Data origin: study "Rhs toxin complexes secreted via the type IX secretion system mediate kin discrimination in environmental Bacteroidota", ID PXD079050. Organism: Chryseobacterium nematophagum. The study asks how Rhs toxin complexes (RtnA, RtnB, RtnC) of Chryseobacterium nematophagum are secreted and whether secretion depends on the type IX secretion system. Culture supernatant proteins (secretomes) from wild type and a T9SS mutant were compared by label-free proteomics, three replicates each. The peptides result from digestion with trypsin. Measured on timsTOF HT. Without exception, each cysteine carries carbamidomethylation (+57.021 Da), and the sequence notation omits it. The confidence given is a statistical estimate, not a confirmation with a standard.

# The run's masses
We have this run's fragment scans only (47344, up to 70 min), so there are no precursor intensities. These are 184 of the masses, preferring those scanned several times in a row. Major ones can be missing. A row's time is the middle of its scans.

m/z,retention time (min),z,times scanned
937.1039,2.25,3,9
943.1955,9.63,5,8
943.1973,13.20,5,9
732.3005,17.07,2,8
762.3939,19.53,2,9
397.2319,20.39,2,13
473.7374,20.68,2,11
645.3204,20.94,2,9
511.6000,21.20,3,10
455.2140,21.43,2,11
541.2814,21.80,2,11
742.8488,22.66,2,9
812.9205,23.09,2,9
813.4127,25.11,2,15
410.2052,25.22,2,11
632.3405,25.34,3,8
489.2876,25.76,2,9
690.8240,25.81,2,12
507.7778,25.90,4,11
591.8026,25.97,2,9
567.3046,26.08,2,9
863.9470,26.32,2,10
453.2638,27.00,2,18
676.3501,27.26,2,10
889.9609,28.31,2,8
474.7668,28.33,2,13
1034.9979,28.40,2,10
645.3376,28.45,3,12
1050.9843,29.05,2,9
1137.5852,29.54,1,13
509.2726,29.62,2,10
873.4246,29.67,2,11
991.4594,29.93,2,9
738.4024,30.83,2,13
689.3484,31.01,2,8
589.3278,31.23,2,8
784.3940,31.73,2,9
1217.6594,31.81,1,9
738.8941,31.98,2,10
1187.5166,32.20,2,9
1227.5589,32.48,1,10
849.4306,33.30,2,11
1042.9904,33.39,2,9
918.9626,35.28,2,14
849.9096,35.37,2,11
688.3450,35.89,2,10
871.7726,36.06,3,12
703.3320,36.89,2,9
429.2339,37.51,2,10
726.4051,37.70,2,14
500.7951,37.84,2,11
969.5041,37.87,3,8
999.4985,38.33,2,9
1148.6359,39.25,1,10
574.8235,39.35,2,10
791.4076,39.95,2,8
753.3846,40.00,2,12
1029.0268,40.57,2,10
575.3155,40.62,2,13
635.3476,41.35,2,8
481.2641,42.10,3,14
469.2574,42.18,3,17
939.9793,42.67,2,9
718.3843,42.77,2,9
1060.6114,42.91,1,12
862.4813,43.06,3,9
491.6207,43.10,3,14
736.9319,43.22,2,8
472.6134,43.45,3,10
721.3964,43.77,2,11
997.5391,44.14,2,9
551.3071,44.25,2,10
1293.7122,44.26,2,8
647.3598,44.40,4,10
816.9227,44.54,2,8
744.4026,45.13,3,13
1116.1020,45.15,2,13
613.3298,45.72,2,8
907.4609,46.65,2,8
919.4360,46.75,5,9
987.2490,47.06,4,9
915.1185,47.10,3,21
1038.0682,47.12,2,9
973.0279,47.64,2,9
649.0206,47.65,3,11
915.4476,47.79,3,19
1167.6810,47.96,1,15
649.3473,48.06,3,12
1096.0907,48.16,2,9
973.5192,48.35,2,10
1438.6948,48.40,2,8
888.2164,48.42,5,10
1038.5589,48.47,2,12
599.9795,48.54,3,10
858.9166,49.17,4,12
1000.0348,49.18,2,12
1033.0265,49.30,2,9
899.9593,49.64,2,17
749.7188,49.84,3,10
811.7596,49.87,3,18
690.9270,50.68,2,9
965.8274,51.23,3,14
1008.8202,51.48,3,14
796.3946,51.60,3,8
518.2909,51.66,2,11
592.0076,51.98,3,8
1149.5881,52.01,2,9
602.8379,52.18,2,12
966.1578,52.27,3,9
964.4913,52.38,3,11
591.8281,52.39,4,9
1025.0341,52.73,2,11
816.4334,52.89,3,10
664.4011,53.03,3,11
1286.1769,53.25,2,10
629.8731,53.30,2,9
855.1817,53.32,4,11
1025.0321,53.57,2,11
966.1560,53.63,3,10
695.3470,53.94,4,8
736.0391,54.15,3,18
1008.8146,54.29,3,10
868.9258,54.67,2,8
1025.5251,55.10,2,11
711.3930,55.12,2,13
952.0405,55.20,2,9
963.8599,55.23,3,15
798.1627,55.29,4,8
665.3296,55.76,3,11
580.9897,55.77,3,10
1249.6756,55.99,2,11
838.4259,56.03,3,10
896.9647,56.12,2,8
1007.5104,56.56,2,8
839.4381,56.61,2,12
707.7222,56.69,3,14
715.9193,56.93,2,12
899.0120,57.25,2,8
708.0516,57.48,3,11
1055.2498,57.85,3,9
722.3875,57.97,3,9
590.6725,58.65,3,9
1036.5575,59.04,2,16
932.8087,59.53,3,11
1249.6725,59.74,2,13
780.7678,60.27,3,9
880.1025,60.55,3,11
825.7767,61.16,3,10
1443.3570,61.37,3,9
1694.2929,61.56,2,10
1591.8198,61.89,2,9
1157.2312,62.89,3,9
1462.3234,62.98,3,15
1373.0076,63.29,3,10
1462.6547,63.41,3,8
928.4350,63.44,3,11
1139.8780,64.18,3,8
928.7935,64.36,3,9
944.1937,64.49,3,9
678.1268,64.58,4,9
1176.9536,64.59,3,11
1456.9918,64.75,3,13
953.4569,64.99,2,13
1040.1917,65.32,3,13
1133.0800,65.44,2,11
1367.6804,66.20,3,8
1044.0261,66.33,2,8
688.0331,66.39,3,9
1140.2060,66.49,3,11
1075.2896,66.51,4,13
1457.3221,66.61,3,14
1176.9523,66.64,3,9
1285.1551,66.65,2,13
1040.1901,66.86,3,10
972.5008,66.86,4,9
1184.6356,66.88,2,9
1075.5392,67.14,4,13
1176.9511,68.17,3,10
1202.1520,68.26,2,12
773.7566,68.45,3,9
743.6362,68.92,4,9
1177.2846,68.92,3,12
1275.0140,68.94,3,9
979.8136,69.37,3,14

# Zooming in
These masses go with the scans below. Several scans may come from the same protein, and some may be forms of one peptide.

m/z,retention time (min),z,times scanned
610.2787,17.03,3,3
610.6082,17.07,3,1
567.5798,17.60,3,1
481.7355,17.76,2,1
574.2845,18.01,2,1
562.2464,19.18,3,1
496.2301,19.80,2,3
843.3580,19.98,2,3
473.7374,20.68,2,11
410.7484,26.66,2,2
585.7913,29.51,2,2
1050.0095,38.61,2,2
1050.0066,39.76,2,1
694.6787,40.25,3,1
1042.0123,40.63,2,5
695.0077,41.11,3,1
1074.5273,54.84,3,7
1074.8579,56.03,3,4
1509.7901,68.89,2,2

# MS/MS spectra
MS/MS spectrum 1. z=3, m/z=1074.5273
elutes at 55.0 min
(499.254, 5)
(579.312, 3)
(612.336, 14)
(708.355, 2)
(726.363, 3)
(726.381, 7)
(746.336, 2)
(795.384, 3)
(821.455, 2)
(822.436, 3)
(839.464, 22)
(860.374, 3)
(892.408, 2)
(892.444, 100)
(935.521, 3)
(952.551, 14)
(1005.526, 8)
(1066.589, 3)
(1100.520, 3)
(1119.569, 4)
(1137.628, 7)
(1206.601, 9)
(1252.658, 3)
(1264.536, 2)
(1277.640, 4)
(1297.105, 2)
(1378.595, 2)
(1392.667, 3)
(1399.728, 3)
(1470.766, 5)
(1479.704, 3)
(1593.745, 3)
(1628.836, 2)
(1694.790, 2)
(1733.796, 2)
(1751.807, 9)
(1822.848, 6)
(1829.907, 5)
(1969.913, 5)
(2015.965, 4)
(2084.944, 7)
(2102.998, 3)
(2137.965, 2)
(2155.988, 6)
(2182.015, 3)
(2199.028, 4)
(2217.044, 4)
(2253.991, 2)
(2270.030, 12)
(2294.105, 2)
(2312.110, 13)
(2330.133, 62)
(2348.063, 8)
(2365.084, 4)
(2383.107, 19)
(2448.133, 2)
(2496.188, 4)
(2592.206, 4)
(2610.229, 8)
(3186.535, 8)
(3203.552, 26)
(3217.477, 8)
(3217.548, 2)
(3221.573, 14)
Candidate peptides:
1. IEQQINILNADFAGTNSDASNIPSEFDAVK	0.99
From: Zinc metalloprotease (D1632_04510, A0A3M7LD45)
Peak annotations: 579.312 is y5 | 708.355 is y6 | 795.384 is y7 | 892.444 is y8 | 1005.526 is y9 | 1119.569 is y10 | 1206.601 is y11 | 1277.640 is y12 | 1392.667 is y13 | 1479.704 is y14 | 1593.745 is y15 | 1694.790 is y16 | 1751.807 is y17 | 1822.848 is y18 | 1969.913 is y19 | 2084.944 is y20 | 2155.988 is y21 | 2270.030 is y22 | 2383.107 is y23 | 2496.188 is y24 | 2610.229 is y25 | 499.254 is b4 | 612.336 is b5 | 726.381 is b6 | 839.464 is b7 | 952.551 is b8 | 1066.589 is b9 | 1137.628 is b10 | 1252.658 is b11 | 1399.728 is b12 | 1470.766 is b13 | 1628.836 is b15 | 1829.907 is b17 | 2015.965 is b19 | 2102.998 is b20 | 2217.044 is b21 | 2330.133 is b22 | 1733.796 is y17-H2O | 2137.965 is y21-H2O | 2365.084 is y23-H2O | 2592.206 is y25-H2O | 1297.105 is y25-NH3(2+) | 821.455 is b7-H2O | 822.436 is b7-NH3 | 935.521 is b8-NH3 | 2199.028 is b21-H2O | 2312.110 is b22-H2O | 3221.573 is precursor

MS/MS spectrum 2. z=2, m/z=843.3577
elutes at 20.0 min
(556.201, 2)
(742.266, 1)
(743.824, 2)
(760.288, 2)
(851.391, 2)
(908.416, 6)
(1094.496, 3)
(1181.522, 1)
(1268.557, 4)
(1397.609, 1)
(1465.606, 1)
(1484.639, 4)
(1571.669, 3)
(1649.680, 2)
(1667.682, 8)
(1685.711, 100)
Candidate peptides:
1. NSSQ(deam)SSWGTNDDMKK	0.98
From: Zinc metalloprotease (D1632_04510, A0A3M7LD45)
Peak annotations: 851.391 is y7 | 908.416 is y8 | 1094.496 is y9 | 1181.522 is y10 | 1268.557 is y11 | 1397.609 is y12 | 1484.639 is y13 | 1571.669 is y14 | 760.288 is b7-H2O | 1685.711 is precursor

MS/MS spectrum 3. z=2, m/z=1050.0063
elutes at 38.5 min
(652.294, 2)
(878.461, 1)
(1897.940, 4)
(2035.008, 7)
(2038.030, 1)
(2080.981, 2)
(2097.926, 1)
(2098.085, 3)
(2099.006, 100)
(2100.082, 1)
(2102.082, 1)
Candidate peptides:
1. SNPELMQ(deam)KYELLEM(ox)QTK	0.45
2. none of these	0.55
From: Zinc metalloprotease (D1632_04510, A0A3M7LD45), if the peptide is right
Peak annotations: 652.294 is y5 | 878.461 is y7 | 1897.940 is y15 | 2099.006 is precursor

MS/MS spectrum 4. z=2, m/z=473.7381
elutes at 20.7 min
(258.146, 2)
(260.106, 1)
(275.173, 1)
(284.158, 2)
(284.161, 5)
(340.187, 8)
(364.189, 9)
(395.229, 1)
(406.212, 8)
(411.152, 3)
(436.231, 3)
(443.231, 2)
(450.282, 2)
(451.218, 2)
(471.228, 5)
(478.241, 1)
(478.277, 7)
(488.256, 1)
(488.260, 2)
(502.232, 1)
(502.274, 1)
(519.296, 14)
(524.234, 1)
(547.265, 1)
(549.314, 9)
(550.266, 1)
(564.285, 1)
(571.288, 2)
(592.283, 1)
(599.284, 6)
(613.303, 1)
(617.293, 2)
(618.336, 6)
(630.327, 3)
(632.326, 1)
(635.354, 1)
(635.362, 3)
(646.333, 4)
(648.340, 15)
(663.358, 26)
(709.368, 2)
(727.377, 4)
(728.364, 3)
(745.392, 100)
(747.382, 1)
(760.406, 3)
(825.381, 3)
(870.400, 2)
Candidate peptides:
1. SNPELMQK	0.99
From: Zinc metalloprotease (D1632_04510, A0A3M7LD45)
Peak annotations: 275.173 is y2 | 406.212 is y3 | 519.296 is y4 | 648.340 is y5 | 745.392 is y6 | 258.146 is y2-NH3 | 502.274 is y4-NH3 | 630.327 is y5-H2O | 727.377 is y6-H2O | 728.364 is y6-NH3 | 411.152 is b4-NH3 | 524.234 is b5-NH3 | 260.106 is int. MQ | 340.187 is int. PEL | 471.228 is int. PELM | 502.232 is int. ELMQ | 599.284 is int. PELMQ

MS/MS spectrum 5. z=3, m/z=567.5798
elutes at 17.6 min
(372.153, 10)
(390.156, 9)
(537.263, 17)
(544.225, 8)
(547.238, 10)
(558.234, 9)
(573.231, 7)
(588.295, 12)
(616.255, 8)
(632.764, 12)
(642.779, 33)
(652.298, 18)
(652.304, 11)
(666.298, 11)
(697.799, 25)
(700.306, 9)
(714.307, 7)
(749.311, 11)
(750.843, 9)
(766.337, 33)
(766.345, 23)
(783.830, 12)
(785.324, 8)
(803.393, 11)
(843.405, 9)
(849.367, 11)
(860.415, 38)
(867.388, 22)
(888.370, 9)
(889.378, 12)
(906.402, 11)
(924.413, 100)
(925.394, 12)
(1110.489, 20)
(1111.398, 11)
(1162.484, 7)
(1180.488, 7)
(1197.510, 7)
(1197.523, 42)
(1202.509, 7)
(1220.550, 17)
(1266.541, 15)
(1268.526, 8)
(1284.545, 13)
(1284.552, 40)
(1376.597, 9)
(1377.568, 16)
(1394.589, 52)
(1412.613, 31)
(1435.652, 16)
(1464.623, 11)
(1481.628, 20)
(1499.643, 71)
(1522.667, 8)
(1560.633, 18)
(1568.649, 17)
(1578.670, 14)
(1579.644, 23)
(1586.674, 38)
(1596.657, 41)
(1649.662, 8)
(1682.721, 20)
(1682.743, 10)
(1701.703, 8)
Against scan 2, the neutral mass is about 15.02 Da heavier. Moved by the same mass: that scan's y12 to 1412.613, y13 to 1499.643, y14 to 1586.674.
Candidate peptides:
1. NSSQSSWGTNDDM(ox)KK	0.99
From: Zinc metalloprotease (D1632_04510, A0A3M7LD45)
Peak annotations: 652.298 is y5 | 766.337 is y6 | 867.388 is y7 | 924.413 is y8 | 1110.489 is y9 | 1197.523 is y10 | 1284.552 is y11 | 642.779 is y11(2+) | 1412.613 is y12 | 1499.643 is y13 | 1586.674 is y14 | 588.295 is y5-CH4SO | 749.311 is y6-NH3 | 803.393 is y7-CH4SO | 860.415 is y8-CH4SO | 906.402 is y8-H2O | 547.238 is y9-NH3(2+) | 1180.488 is y10-NH3 | 1220.550 is y11-CH4SO | 1266.541 is y11-H2O | 1394.589 is y12-H2O | 697.799 is y12-H2O(2+) | 1435.652 is y13-CH4SO | 1481.628 is y13-H2O | 1522.667 is y14-CH4SO | 785.324 is y14-NH3(2+) | 573.231 is b6-H2O

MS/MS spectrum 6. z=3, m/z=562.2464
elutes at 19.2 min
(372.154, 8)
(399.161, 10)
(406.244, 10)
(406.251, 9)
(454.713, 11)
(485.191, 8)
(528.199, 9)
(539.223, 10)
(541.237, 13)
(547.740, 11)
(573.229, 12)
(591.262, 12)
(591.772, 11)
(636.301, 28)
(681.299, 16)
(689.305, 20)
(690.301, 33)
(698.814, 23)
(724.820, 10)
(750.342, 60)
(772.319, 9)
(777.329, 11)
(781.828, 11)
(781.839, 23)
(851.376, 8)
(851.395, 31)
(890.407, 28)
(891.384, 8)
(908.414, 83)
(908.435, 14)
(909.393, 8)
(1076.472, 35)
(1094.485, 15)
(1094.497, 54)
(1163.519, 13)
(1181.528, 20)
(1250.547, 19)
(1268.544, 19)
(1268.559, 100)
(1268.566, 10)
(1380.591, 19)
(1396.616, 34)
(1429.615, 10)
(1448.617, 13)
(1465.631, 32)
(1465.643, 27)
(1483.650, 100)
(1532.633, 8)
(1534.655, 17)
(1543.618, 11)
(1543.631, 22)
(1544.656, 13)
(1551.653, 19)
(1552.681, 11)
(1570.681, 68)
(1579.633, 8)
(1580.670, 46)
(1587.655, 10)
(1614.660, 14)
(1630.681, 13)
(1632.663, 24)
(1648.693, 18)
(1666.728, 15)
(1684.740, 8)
Against scan 2, the neutral mass is about 0.98 Da lighter. Shared peaks include that scan's y7, y8, y9, y10 and y11. Moved by the same mass: that scan's y12 to 1396.616, y13 to 1483.650, y14 to 1570.681.
Candidate peptides:
1. NSSQSSWGTNDDMKK	0.99
From: Zinc metalloprotease (D1632_04510, A0A3M7LD45)
Peak annotations: 406.251 is y3 | 636.301 is y5 | 750.342 is y6 | 851.395 is y7 | 908.414 is y8 | 454.713 is y8(2+) | 1094.497 is y9 | 1181.528 is y10 | 591.262 is y10(2+) | 1268.559 is y11 | 1396.616 is y12 | 698.814 is y12(2+) | 1483.650 is y13 | 1570.681 is y14 | 890.407 is y8-H2O | 891.384 is y8-NH3 | 1076.472 is y9-H2O | 1163.519 is y10-H2O | 1250.547 is y11-H2O | 690.301 is y12-NH3(2+) | 1465.643 is y13-H2O | 1552.681 is y14-H2O | 399.161 is b4-H2O | 573.229 is b6-H2O

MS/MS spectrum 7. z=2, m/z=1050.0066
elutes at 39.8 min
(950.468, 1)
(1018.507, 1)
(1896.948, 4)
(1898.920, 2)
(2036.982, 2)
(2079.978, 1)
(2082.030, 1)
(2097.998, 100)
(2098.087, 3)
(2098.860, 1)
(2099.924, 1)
Candidate peptides:
1. SN(deam)PELM(ox)QKYELLEMQTK	0.20
2. SN(deam)PELMQKYELLEM(ox)QTK	0.20
3. SNPELMQKYELLEM(ox)QTK isolated at M+1	0.05
4. none of these	0.55
From: Zinc metalloprotease (D1632_04510, A0A3M7LD45), if the peptide is right
Peak annotations for the first candidate: 1896.948 is y15

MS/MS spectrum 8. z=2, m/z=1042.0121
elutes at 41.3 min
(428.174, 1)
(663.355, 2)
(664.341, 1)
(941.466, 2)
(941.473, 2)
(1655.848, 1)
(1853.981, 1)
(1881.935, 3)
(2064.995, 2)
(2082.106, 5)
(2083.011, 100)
Candidate peptides:
1. SNPELMQ(deam)KYELLEMQTK	0.30
2. SNPELMQKYELLEMQ(deam)TK	0.25
3. none of these	0.45
From: Zinc metalloprotease (D1632_04510, A0A3M7LD45), if the peptide is right
Peak annotations for the first candidate: 1655.848 is y13 | 1881.935 is y15 | 941.473 is y15(2+) | 428.174 is b4 | 2083.011 is precursor

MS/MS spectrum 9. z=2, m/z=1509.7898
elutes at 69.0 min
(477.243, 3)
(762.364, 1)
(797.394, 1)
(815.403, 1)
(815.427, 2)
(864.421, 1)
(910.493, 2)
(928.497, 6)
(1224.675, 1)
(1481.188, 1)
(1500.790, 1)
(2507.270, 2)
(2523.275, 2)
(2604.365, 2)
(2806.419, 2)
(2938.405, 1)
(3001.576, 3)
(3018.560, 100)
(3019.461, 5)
Candidate peptides:
1. VLSDGTIEIPVVVNIIYNSETGDISNTR	0.60
2. none of these	0.40
From: Zinc metalloprotease (D1632_04510, A0A3M7LD45), if the peptide is right
Peak annotations: 477.243 is y4 | 762.364 is y7 | 2604.365 is y24 | 2806.419 is y26 | 815.403 is b8 | 928.497 is b9 | 797.394 is b8-H2O | 910.493 is b9-H2O | 1500.790 is precursor-H2O(2+) | 3018.560 is precursor

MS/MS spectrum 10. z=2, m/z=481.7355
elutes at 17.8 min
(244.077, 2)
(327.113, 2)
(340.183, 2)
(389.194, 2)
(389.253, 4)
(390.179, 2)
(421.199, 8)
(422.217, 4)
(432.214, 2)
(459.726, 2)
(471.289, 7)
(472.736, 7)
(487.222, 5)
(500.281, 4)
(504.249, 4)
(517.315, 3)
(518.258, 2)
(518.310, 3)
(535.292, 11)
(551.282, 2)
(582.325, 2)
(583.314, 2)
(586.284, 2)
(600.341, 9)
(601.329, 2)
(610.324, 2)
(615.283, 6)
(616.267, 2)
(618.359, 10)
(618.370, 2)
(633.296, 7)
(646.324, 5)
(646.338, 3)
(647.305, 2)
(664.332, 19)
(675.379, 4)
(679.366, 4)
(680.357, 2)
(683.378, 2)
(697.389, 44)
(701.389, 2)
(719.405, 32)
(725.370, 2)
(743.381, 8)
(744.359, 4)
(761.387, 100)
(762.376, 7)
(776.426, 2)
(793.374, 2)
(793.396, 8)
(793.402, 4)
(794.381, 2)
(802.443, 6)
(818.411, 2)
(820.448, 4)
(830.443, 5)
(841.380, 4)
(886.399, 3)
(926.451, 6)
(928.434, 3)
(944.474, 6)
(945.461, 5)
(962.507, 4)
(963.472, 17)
Relative to scan 4, this peptide measures about 15.99 Da heavier. Shifted by that mass: that scan's y4 to 535.292, y5 to 664.332, y6 to 761.387.
Candidate peptides:
1. SNPELM(ox)QK	0.90
From: Zinc metalloprotease (D1632_04510, A0A3M7LD45)
Peak annotations: 535.292 is y4 | 664.332 is y5 | 761.387 is y6 | 471.289 is y4-CH4SO | 518.258 is y4-NH3 | 646.324 is y5-H2O | 647.305 is y5-NH3 | 697.389 is y6-CH4SO | 743.381 is y6-H2O | 744.359 is y6-NH3 | 472.736 is precursor-H2O(2+) | 487.222 is int. PELM(ox) | 615.283 is int. PELM(ox)Q

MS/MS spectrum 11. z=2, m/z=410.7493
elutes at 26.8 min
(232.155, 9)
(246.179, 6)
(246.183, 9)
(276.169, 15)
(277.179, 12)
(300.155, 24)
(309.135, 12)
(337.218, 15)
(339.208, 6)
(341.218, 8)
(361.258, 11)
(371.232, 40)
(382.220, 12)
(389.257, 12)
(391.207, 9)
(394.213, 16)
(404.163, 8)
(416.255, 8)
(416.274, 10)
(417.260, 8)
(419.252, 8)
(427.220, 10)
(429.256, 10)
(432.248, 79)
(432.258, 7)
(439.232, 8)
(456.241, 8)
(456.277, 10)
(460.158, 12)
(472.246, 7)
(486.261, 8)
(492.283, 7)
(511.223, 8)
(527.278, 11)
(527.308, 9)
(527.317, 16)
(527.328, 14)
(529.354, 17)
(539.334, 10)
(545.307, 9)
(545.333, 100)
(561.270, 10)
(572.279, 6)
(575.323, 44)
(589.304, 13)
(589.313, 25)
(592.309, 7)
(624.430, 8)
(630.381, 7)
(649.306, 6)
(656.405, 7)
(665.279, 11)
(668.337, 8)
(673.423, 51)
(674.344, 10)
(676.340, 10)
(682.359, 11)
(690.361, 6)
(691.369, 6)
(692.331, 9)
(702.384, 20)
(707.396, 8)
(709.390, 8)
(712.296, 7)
Candidate peptides:
1. FKLADVK	0.90
From: Zinc metalloprotease (D1632_04510, A0A3M7LD45)
Peak annotations: 246.183 is y2 | 432.248 is y4 | 545.333 is y5 | 673.423 is y6 | 337.218 is y6(2+) | 276.169 is b2 | 389.257 is b3 | 575.323 is b5 | 527.317 is y5-H2O | 656.405 is y6-NH3 | 300.155 is int. LAD

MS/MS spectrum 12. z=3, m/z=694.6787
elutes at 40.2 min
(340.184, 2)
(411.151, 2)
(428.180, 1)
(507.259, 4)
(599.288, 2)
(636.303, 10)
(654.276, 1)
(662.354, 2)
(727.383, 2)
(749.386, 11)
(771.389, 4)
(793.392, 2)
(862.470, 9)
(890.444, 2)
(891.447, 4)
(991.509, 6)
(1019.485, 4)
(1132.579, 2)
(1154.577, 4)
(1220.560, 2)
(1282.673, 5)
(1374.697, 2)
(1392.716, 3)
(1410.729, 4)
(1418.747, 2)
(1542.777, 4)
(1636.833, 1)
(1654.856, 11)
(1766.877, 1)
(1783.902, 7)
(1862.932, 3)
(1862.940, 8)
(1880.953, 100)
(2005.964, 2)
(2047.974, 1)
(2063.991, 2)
Against scan 4, the neutral mass is about 1135.55 Da heavier. Shifted by that mass: that scan's y2 to 1410.729 (y11 here), y4 to 1654.856 (y13 here), y5 to 1783.902 (y14 here), y6 to 1880.953 (y15 here).
Candidate peptides:
1. SNPELMQKYELLEMQTK	0.99
From: Zinc metalloprotease (D1632_04510, A0A3M7LD45)
Peak annotations: 507.259 is y4 | 636.303 is y5 | 749.386 is y6 | 862.470 is y7 | 991.509 is y8 | 1154.577 is y9 | 1282.673 is y10 | 1410.729 is y11 | 771.389 is y12(2+) | 1654.856 is y13 | 1783.902 is y14 | 1880.953 is y15 | 428.180 is b4 | 1220.560 is b10 | 1392.716 is y11-H2O | 1636.833 is y13-H2O | 1766.877 is y14-NH3 | 1862.940 is y15-H2O | 411.151 is b4-NH3 | 599.288 is int. PELMQ | 727.383 is int. PELMQK

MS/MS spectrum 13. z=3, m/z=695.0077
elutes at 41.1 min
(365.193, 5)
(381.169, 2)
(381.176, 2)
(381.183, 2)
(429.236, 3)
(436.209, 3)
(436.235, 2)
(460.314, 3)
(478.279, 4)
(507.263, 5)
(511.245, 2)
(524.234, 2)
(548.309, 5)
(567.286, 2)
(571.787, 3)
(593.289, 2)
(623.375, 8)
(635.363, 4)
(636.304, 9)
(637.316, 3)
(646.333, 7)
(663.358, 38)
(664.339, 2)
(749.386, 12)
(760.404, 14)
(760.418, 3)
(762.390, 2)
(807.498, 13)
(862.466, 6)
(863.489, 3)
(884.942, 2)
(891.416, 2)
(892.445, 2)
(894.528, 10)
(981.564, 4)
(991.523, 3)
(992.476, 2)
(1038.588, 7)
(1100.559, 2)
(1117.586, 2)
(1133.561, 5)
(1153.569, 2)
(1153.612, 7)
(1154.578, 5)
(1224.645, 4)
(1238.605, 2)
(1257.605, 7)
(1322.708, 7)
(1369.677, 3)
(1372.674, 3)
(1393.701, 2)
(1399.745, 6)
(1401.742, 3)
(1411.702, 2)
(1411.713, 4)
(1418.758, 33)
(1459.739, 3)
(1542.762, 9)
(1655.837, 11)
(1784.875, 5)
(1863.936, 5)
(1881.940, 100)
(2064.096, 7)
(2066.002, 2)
Relative to scan 12, the neutral mass is about 0.99 Da heavier. Recurring here: that scan's y4, y5, y6, y7, y8 and y9. Shifted by that mass: that scan's y11 to 1411.713, y13 to 1655.837, y14 to 1784.875, y15 to 1881.940.
Candidate peptides:
1. SNPELMQ(deam)KYELLEMQTK	0.98
From: Zinc metalloprotease (D1632_04510, A0A3M7LD45)
Peak annotations: 507.263 is y4 | 636.304 is y5 | 749.386 is y6 | 862.466 is y7 | 991.523 is y8 | 1154.578 is y9 | 1411.713 is y11 | 1542.762 is y12 | 1655.837 is y13 | 1784.875 is y14 | 1881.940 is y15 | 1393.701 is y11-H2O | 1863.936 is y15-H2O | 524.234 is b5-NH3

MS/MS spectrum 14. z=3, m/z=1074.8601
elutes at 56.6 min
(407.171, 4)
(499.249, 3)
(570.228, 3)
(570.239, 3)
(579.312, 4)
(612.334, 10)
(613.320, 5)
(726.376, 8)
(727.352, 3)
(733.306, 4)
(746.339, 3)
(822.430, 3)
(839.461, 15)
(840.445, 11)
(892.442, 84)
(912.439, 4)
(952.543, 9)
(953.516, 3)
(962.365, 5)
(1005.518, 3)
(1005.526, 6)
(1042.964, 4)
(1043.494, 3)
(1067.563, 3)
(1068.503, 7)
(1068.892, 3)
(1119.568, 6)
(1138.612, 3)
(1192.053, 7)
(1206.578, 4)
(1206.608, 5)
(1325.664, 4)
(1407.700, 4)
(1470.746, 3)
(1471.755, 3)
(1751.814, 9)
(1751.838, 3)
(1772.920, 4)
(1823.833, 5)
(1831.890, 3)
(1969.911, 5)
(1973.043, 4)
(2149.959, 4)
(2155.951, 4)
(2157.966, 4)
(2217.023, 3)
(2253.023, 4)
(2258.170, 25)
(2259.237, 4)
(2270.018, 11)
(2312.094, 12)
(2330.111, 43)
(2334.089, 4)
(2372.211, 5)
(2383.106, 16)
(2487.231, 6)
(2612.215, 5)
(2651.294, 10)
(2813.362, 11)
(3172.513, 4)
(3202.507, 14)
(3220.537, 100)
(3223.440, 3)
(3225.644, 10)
Candidate peptides:
1. IEQQINILNADFAGTNSDASNIPSEFDAVK isolated at M+1	0.85
2. none of these	0.15
From: Zinc metalloprotease (D1632_04510, A0A3M7LD45)
Peak annotations: 579.312 is y5 | 892.442 is y8 | 1005.526 is y9 | 1119.568 is y10 | 1206.608 is y11 | 1751.814 is y17 | 1969.911 is y19 | 1042.964 is y20(2+) | 2155.951 is y21 | 2270.018 is y22 | 2383.106 is y23 | 1192.053 is y23(2+) | 499.249 is b4 | 612.334 is b5 | 726.376 is b6 | 839.461 is b7 | 952.543 is b8 | 1470.746 is b13 | 2217.023 is b21 | 2330.111 is b22 | 2253.023 is y22-NH3 | 822.430 is b7-NH3 | 2312.094 is b22-H2O | 1068.503 is precursor-H2O(3+) | 1471.755 is b13 iso1

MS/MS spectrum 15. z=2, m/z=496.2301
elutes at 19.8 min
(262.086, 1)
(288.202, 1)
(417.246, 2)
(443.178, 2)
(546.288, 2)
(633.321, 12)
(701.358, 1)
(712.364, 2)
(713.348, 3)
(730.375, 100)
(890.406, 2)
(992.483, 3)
Candidate peptides:
1. TCPSEELR	0.99
From: Zinc metalloprotease (D1632_04510, A0A3M7LD45)
Peak annotations: 288.202 is y2 | 417.246 is y3 | 546.288 is y4 | 633.321 is y5 | 730.375 is y6 | 890.406 is y7 | 262.086 is b2 | 712.364 is y6-H2O | 713.348 is y6-NH3 | 443.178 is int. PSEE

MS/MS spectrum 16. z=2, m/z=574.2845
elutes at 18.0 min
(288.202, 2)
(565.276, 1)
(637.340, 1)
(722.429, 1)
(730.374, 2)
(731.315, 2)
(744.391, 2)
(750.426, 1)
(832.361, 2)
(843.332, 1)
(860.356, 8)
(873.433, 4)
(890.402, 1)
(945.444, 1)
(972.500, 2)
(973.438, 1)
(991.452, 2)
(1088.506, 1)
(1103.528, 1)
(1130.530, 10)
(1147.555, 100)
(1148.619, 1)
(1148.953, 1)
Against scan 15, this peptide measures about 156.11 Da heavier. Shared peaks include that scan's y2, y6 and y7.
Candidate peptides:
1. RTCPSEELR	0.90
From: Zinc metalloprotease (D1632_04510, A0A3M7LD45)
Peak annotations: 288.202 is y2 | 730.374 is y6 | 890.402 is y7 | 991.452 is y8 | 731.315 is b6 | 860.356 is b7 | 973.438 is b8 | 843.332 is b7-NH3 | 832.361 is a7 | 945.444 is a8 | 565.276 is precursor-H2O(2+) | 1147.555 is precursor

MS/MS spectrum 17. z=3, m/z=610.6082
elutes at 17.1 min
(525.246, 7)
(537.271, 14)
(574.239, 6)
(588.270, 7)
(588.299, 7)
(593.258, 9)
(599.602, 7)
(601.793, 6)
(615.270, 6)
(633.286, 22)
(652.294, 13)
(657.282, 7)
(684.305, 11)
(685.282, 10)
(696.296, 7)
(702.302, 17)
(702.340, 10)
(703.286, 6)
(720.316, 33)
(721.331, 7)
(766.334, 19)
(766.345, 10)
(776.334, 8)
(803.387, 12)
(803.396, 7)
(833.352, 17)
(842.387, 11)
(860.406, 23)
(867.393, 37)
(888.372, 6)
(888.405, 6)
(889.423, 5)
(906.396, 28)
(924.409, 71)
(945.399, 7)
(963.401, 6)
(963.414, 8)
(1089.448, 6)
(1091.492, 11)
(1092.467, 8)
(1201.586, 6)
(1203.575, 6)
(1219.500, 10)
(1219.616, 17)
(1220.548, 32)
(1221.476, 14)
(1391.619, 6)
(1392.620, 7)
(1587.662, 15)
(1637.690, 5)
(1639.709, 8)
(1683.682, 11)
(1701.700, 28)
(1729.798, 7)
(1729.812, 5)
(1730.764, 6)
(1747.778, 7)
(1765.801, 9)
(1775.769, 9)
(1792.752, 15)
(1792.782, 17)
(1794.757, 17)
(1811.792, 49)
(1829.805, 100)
Against scan 5, the neutral mass is about 129.09 Da heavier. The peaks in common include scan 5's y5, y6, y7 and y8.
Candidate peptides:
1. KNSSQ(deam)SSWGTNDDM(ox)KK	0.55
2. KN(deam)SSQSSWGTNDDM(ox)KK	0.40
From: Zinc metalloprotease (D1632_04510, A0A3M7LD45)
Peak annotations for the first candidate: 537.271 is y4 | 652.294 is y5 | 766.345 is y6 | 867.393 is y7 | 924.409 is y8 | 1587.662 is y14 | 1701.700 is y15 | 633.286 is b6 | 720.316 is b7 | 906.396 is b8 | 963.414 is b9 | 1683.682 is b15 | 588.299 is y5-CH4SO | 702.340 is y6-CH4SO | 803.387 is y7-CH4SO | 860.406 is y8-CH4SO | 1092.467 is y9-H2O | 1220.548 is y11-CH4SO | 615.270 is b6-H2O | 702.302 is b7-H2O | 703.286 is b7-NH3 | 888.372 is b8-H2O | 945.399 is b9-H2O | 833.352 is b15-H2O(2+) | 1829.805 is precursor

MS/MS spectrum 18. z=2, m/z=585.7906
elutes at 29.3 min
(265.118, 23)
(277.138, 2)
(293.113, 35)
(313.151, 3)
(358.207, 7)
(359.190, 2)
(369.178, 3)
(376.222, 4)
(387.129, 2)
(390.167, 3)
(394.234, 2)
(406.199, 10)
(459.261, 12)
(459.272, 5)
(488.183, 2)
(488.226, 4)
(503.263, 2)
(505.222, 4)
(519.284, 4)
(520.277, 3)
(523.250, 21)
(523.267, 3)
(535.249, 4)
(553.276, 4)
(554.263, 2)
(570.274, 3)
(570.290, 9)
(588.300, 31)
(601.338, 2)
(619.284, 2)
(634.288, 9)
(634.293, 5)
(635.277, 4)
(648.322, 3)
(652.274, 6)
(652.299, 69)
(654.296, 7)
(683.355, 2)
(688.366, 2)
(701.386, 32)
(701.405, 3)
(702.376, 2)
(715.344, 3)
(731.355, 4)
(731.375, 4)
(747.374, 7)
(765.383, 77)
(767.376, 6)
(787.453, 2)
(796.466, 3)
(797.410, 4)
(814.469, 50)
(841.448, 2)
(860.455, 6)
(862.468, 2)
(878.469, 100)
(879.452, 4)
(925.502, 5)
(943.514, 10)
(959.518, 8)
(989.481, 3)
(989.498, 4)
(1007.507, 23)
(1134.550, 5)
Candidate peptides:
1. YELLEM(ox)QTK	0.99
From: Zinc metalloprotease (D1632_04510, A0A3M7LD45)
Peak annotations: 376.222 is y3 | 523.250 is y4 | 652.299 is y5 | 765.383 is y6 | 878.469 is y7 | 1007.507 is y8 | 293.113 is b2 | 406.199 is b3 | 519.284 is b4 | 648.322 is b5 | 358.207 is y3-H2O | 359.190 is y3-NH3 | 459.261 is y4-CH4SO | 588.300 is y5-CH4SO | 634.288 is y5-H2O | 635.277 is y5-NH3 | 701.386 is y6-CH4SO | 747.374 is y6-H2O | 814.469 is y7-CH4SO | 860.455 is y7-H2O | 943.514 is y8-CH4SO | 989.498 is y8-H2O | 265.118 is a2

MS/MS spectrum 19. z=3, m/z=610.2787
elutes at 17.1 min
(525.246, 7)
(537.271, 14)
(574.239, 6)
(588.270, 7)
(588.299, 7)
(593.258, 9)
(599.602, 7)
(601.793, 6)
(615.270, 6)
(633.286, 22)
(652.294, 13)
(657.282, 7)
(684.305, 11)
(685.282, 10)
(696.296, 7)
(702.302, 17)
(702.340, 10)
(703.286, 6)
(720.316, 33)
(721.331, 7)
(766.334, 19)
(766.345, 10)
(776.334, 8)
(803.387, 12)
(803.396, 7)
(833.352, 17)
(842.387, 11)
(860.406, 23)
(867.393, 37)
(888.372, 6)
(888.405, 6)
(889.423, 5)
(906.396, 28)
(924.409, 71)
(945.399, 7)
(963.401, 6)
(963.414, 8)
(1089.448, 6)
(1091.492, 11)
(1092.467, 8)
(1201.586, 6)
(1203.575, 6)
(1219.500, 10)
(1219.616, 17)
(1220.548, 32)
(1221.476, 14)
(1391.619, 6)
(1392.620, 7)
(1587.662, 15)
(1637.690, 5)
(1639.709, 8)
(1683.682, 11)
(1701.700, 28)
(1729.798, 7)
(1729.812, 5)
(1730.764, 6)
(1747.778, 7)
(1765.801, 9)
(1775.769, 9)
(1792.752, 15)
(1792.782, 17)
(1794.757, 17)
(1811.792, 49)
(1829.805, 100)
Compared with scan 5, this peptide measures about 128.10 Da heavier. The peaks in common include scan 5's y5, y6, y7 and y8.
Candidate peptides:
1. KNSSQSSWGTNDDM(ox)KK	0.90
From: Zinc metalloprotease (D1632_04510, A0A3M7LD45)
Peak annotations: 537.271 is y4 | 652.294 is y5 | 766.345 is y6 | 867.393 is y7 | 924.409 is y8 | 588.299 is y5-CH4SO | 702.340 is y6-CH4SO | 803.387 is y7-CH4SO | 860.406 is y8-CH4SO | 906.396 is y8-H2O | 1092.467 is y9-H2O | 1220.548 is y11-CH4SO | 1683.682 is y15-NH3 | 615.270 is b6-NH3 | 702.302 is b7-NH3 | 888.372 is b8-NH3 | 945.399 is b9-NH3 | 833.352 is b15-NH3(2+)

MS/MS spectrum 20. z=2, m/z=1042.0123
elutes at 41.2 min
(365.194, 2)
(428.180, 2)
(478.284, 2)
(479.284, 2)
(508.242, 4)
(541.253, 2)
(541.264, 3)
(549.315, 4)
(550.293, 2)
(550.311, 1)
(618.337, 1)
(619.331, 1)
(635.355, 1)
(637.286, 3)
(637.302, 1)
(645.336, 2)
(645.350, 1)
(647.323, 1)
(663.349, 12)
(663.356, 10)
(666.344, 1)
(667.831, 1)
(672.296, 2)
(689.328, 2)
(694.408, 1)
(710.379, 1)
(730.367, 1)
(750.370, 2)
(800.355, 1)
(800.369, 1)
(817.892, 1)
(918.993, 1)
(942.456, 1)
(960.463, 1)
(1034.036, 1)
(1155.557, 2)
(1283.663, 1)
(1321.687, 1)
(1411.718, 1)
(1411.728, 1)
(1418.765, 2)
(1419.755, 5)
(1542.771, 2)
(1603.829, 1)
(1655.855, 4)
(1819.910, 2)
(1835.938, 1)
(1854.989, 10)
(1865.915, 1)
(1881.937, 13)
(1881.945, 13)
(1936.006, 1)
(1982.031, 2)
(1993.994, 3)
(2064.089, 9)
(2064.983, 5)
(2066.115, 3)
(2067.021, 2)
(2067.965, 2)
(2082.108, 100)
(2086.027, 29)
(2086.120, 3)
Same neutral mass as scan 13, at another charge and at about the same time. A modification may sit on another residue here, which would move the fragments between the two sites. Shared peaks include that scan's y11, y12, y13 and y15.
Candidate peptides:
1. SNPELMQKYELLEMQ(deam)TK	0.80
2. none of these	0.20
From: Zinc metalloprotease (D1632_04510, A0A3M7LD45), if the peptide is right
Peak annotations: 508.242 is y4 | 637.286 is y5 | 750.370 is y6 | 1155.557 is y9 | 1283.663 is y10 | 1411.718 is y11 | 1542.771 is y12 | 1655.855 is y13 | 1881.937 is y15 | 428.180 is b4 | 541.264 is b5 | 672.296 is b6 | 800.355 is b7

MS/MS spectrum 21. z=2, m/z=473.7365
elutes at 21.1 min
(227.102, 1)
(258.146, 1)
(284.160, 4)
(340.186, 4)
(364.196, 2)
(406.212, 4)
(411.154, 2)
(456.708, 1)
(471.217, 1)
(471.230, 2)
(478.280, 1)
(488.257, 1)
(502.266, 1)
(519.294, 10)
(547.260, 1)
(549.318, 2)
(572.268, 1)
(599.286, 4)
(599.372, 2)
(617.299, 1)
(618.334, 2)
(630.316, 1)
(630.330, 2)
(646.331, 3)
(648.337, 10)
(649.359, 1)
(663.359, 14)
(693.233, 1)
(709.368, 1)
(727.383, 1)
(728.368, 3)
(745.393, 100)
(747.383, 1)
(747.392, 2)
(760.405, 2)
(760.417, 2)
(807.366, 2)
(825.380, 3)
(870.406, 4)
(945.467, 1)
Same precursor as scan 4 and at about the same time. The peaks in common include scan 4's y3, y4, y5 and y6.
Candidate peptides:
1. SNPELMQK	0.99
From: Zinc metalloprotease (D1632_04510, A0A3M7LD45)
Peak annotations: 406.212 is y3 | 519.294 is y4 | 648.337 is y5 | 745.393 is y6 | 258.146 is y2-NH3 | 502.266 is y4-NH3 | 630.330 is y5-H2O | 727.383 is y6-H2O | 728.368 is y6-NH3 | 364.196 is y6-H2O(2+) | 411.154 is b4-NH3 | 227.102 is int. PE | 340.186 is int. PEL | 471.230 is int. PELM | 599.286 is int. PELMQ

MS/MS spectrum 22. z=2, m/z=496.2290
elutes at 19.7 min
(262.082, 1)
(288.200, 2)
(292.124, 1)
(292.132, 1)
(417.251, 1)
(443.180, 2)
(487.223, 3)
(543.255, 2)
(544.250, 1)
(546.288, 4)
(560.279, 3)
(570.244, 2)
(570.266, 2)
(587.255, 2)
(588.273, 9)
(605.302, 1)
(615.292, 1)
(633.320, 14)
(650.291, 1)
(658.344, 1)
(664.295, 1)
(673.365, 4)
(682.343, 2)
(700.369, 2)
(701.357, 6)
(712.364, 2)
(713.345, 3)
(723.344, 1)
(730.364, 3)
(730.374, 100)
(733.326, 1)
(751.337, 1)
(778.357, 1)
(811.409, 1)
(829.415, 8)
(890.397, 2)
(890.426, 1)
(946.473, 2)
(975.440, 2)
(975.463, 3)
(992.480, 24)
The same precursor as scan 15 and at about the same time. The peaks in common include that scan's b2, y2, y3, y4, y5, y6 and y7.
Candidate peptides:
1. TCPSEELR	0.99
From: Zinc metalloprotease (D1632_04510, A0A3M7LD45)
Peak annotations: 288.200 is y2 | 417.251 is y3 | 546.288 is y4 | 633.320 is y5 | 730.374 is y6 | 890.397 is y7 | 262.082 is b2 | 712.364 is y6-H2O | 713.345 is y6-NH3 | 487.223 is precursor-H2O(2+) | 443.180 is int. PSEE

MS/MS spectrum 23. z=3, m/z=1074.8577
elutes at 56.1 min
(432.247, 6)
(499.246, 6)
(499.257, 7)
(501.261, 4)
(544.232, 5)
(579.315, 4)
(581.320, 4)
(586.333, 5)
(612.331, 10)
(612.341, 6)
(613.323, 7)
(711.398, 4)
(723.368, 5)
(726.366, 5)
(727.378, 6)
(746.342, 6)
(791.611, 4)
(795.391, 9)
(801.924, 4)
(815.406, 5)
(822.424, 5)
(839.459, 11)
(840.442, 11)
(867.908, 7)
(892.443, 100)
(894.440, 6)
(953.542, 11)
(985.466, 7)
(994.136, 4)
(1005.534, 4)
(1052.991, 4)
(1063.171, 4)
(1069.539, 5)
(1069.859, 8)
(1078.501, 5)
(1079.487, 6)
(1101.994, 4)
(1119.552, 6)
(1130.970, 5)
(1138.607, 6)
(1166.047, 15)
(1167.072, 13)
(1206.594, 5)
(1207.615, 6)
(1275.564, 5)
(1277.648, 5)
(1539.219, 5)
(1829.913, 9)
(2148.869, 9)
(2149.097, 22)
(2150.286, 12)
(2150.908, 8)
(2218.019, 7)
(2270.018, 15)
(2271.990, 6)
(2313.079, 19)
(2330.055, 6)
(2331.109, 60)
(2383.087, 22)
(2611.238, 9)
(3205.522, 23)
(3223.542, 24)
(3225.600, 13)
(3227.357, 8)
Compared with scan 1, this peptide measures about 0.99 Da heavier. The peaks in common include scan 1's y7, y8, y9, y10, y11, y12, y22 and y23. Shifted by that mass: scan 1's b7 to 840.442, b8 to 953.542, b10 to 1138.607, b21 to 2218.019, b22 to 2331.109.
Candidate peptides:
1. IEQQIN(deam)ILNADFAGTNSDASNIPSEFDAVK	0.55
2. IEQQINILN(deam)ADFAGTNSDASNIPSEFDAVK	0.10
3. IEQ(deam)QINILNADFAGTNSDASNIPSEFDAVK	0.10
4. IEQQ(deam)INILNADFAGTNSDASNIPSEFDAVK	0.10
5. none of these	0.15
From: Zinc metalloprotease (D1632_04510, A0A3M7LD45)
Peak annotations for the first candidate: 432.247 is y4 | 579.315 is y5 | 795.391 is y7 | 892.443 is y8 | 1005.534 is y9 | 1119.552 is y10 | 1206.594 is y11 | 1277.648 is y12 | 985.466 is y19(2+) | 1078.501 is y21(2+) | 2270.018 is y22 | 2383.087 is y23 | 2611.238 is y25 | 499.246 is b4 | 612.331 is b5 | 840.442 is b7 | 953.542 is b8 | 1138.607 is b10 | 2218.019 is b21 | 2331.109 is b22 | 867.908 is y17-NH3(2+) | 822.424 is b7-H2O | 2313.079 is b22-H2O

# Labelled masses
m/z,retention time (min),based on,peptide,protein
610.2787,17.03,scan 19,KNSSQSSWGTNDDM(ox)KK,Zinc metalloprotease (A0A3M7LD45)
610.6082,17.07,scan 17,KNSSQ(deam)SSWGTNDDM(ox)KK (site uncertain),Zinc metalloprotease (A0A3M7LD45)
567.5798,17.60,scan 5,NSSQSSWGTNDDM(ox)KK,Zinc metalloprotease (A0A3M7LD45)
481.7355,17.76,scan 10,SNPELM(ox)QK,Zinc metalloprotease (A0A3M7LD45)
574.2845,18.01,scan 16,RTCPSEELR,Zinc metalloprotease (A0A3M7LD45)
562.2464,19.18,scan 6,NSSQSSWGTNDDMKK,Zinc metalloprotease (A0A3M7LD45)
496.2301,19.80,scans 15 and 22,TCPSEELR,Zinc metalloprotease (A0A3M7LD45)
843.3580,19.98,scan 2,NSSQ(deam)SSWGTNDDMKK,Zinc metalloprotease (A0A3M7LD45)
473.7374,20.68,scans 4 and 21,SNPELMQK,Zinc metalloprotease (A0A3M7LD45)
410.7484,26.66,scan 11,FKLADVK,Zinc metalloprotease (A0A3M7LD45)
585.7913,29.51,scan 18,YELLEM(ox)QTK,Zinc metalloprotease (A0A3M7LD45)
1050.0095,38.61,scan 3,SNPELMQ(deam)KYELLEM(ox)QTK (only a guess),"Zinc metalloprotease (A0A3M7LD45), if the peptide is right"
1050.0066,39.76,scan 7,SN(deam)PELM(ox)QKYELLEMQTK (only a guess),"Zinc metalloprotease (A0A3M7LD45), if the peptide is right"
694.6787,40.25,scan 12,SNPELMQKYELLEMQTK,Zinc metalloprotease (A0A3M7LD45)
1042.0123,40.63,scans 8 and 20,SNPELMQKYELLEMQ(deam)TK (uncertain),"Zinc metalloprotease (A0A3M7LD45), if the peptide is right"
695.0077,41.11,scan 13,SNPELMQ(deam)KYELLEMQTK,Zinc metalloprotease (A0A3M7LD45)
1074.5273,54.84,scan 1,IEQQINILNADFAGTNSDASNIPSEFDAVK,Zinc metalloprotease (A0A3M7LD45)
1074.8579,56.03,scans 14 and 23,IEQQINILNADFAGTNSDASNIPSEFDAVK isolated at M+1,Zinc metalloprotease (A0A3M7LD45)
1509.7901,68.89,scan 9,VLSDGTIEIPVVVNIIYNSETGDISNTR (uncertain),"Zinc metalloprotease (A0A3M7LD45), if the peptide is right"

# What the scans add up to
- Scans 1, 2, 4, 5, 6, 10, 11, 12, 13, 14, 15, 16, 17, 18, 19, 21, 22 and 23: 9 peptides of Zinc metalloprotease (D1632_04510, A0A3M7LD45). These scans cover residues 42-50, 56-72, 111-140, 148-154 and 156-171 of its 330 residues. Scans 3, 7, 8, 9 and 20 may belong here too.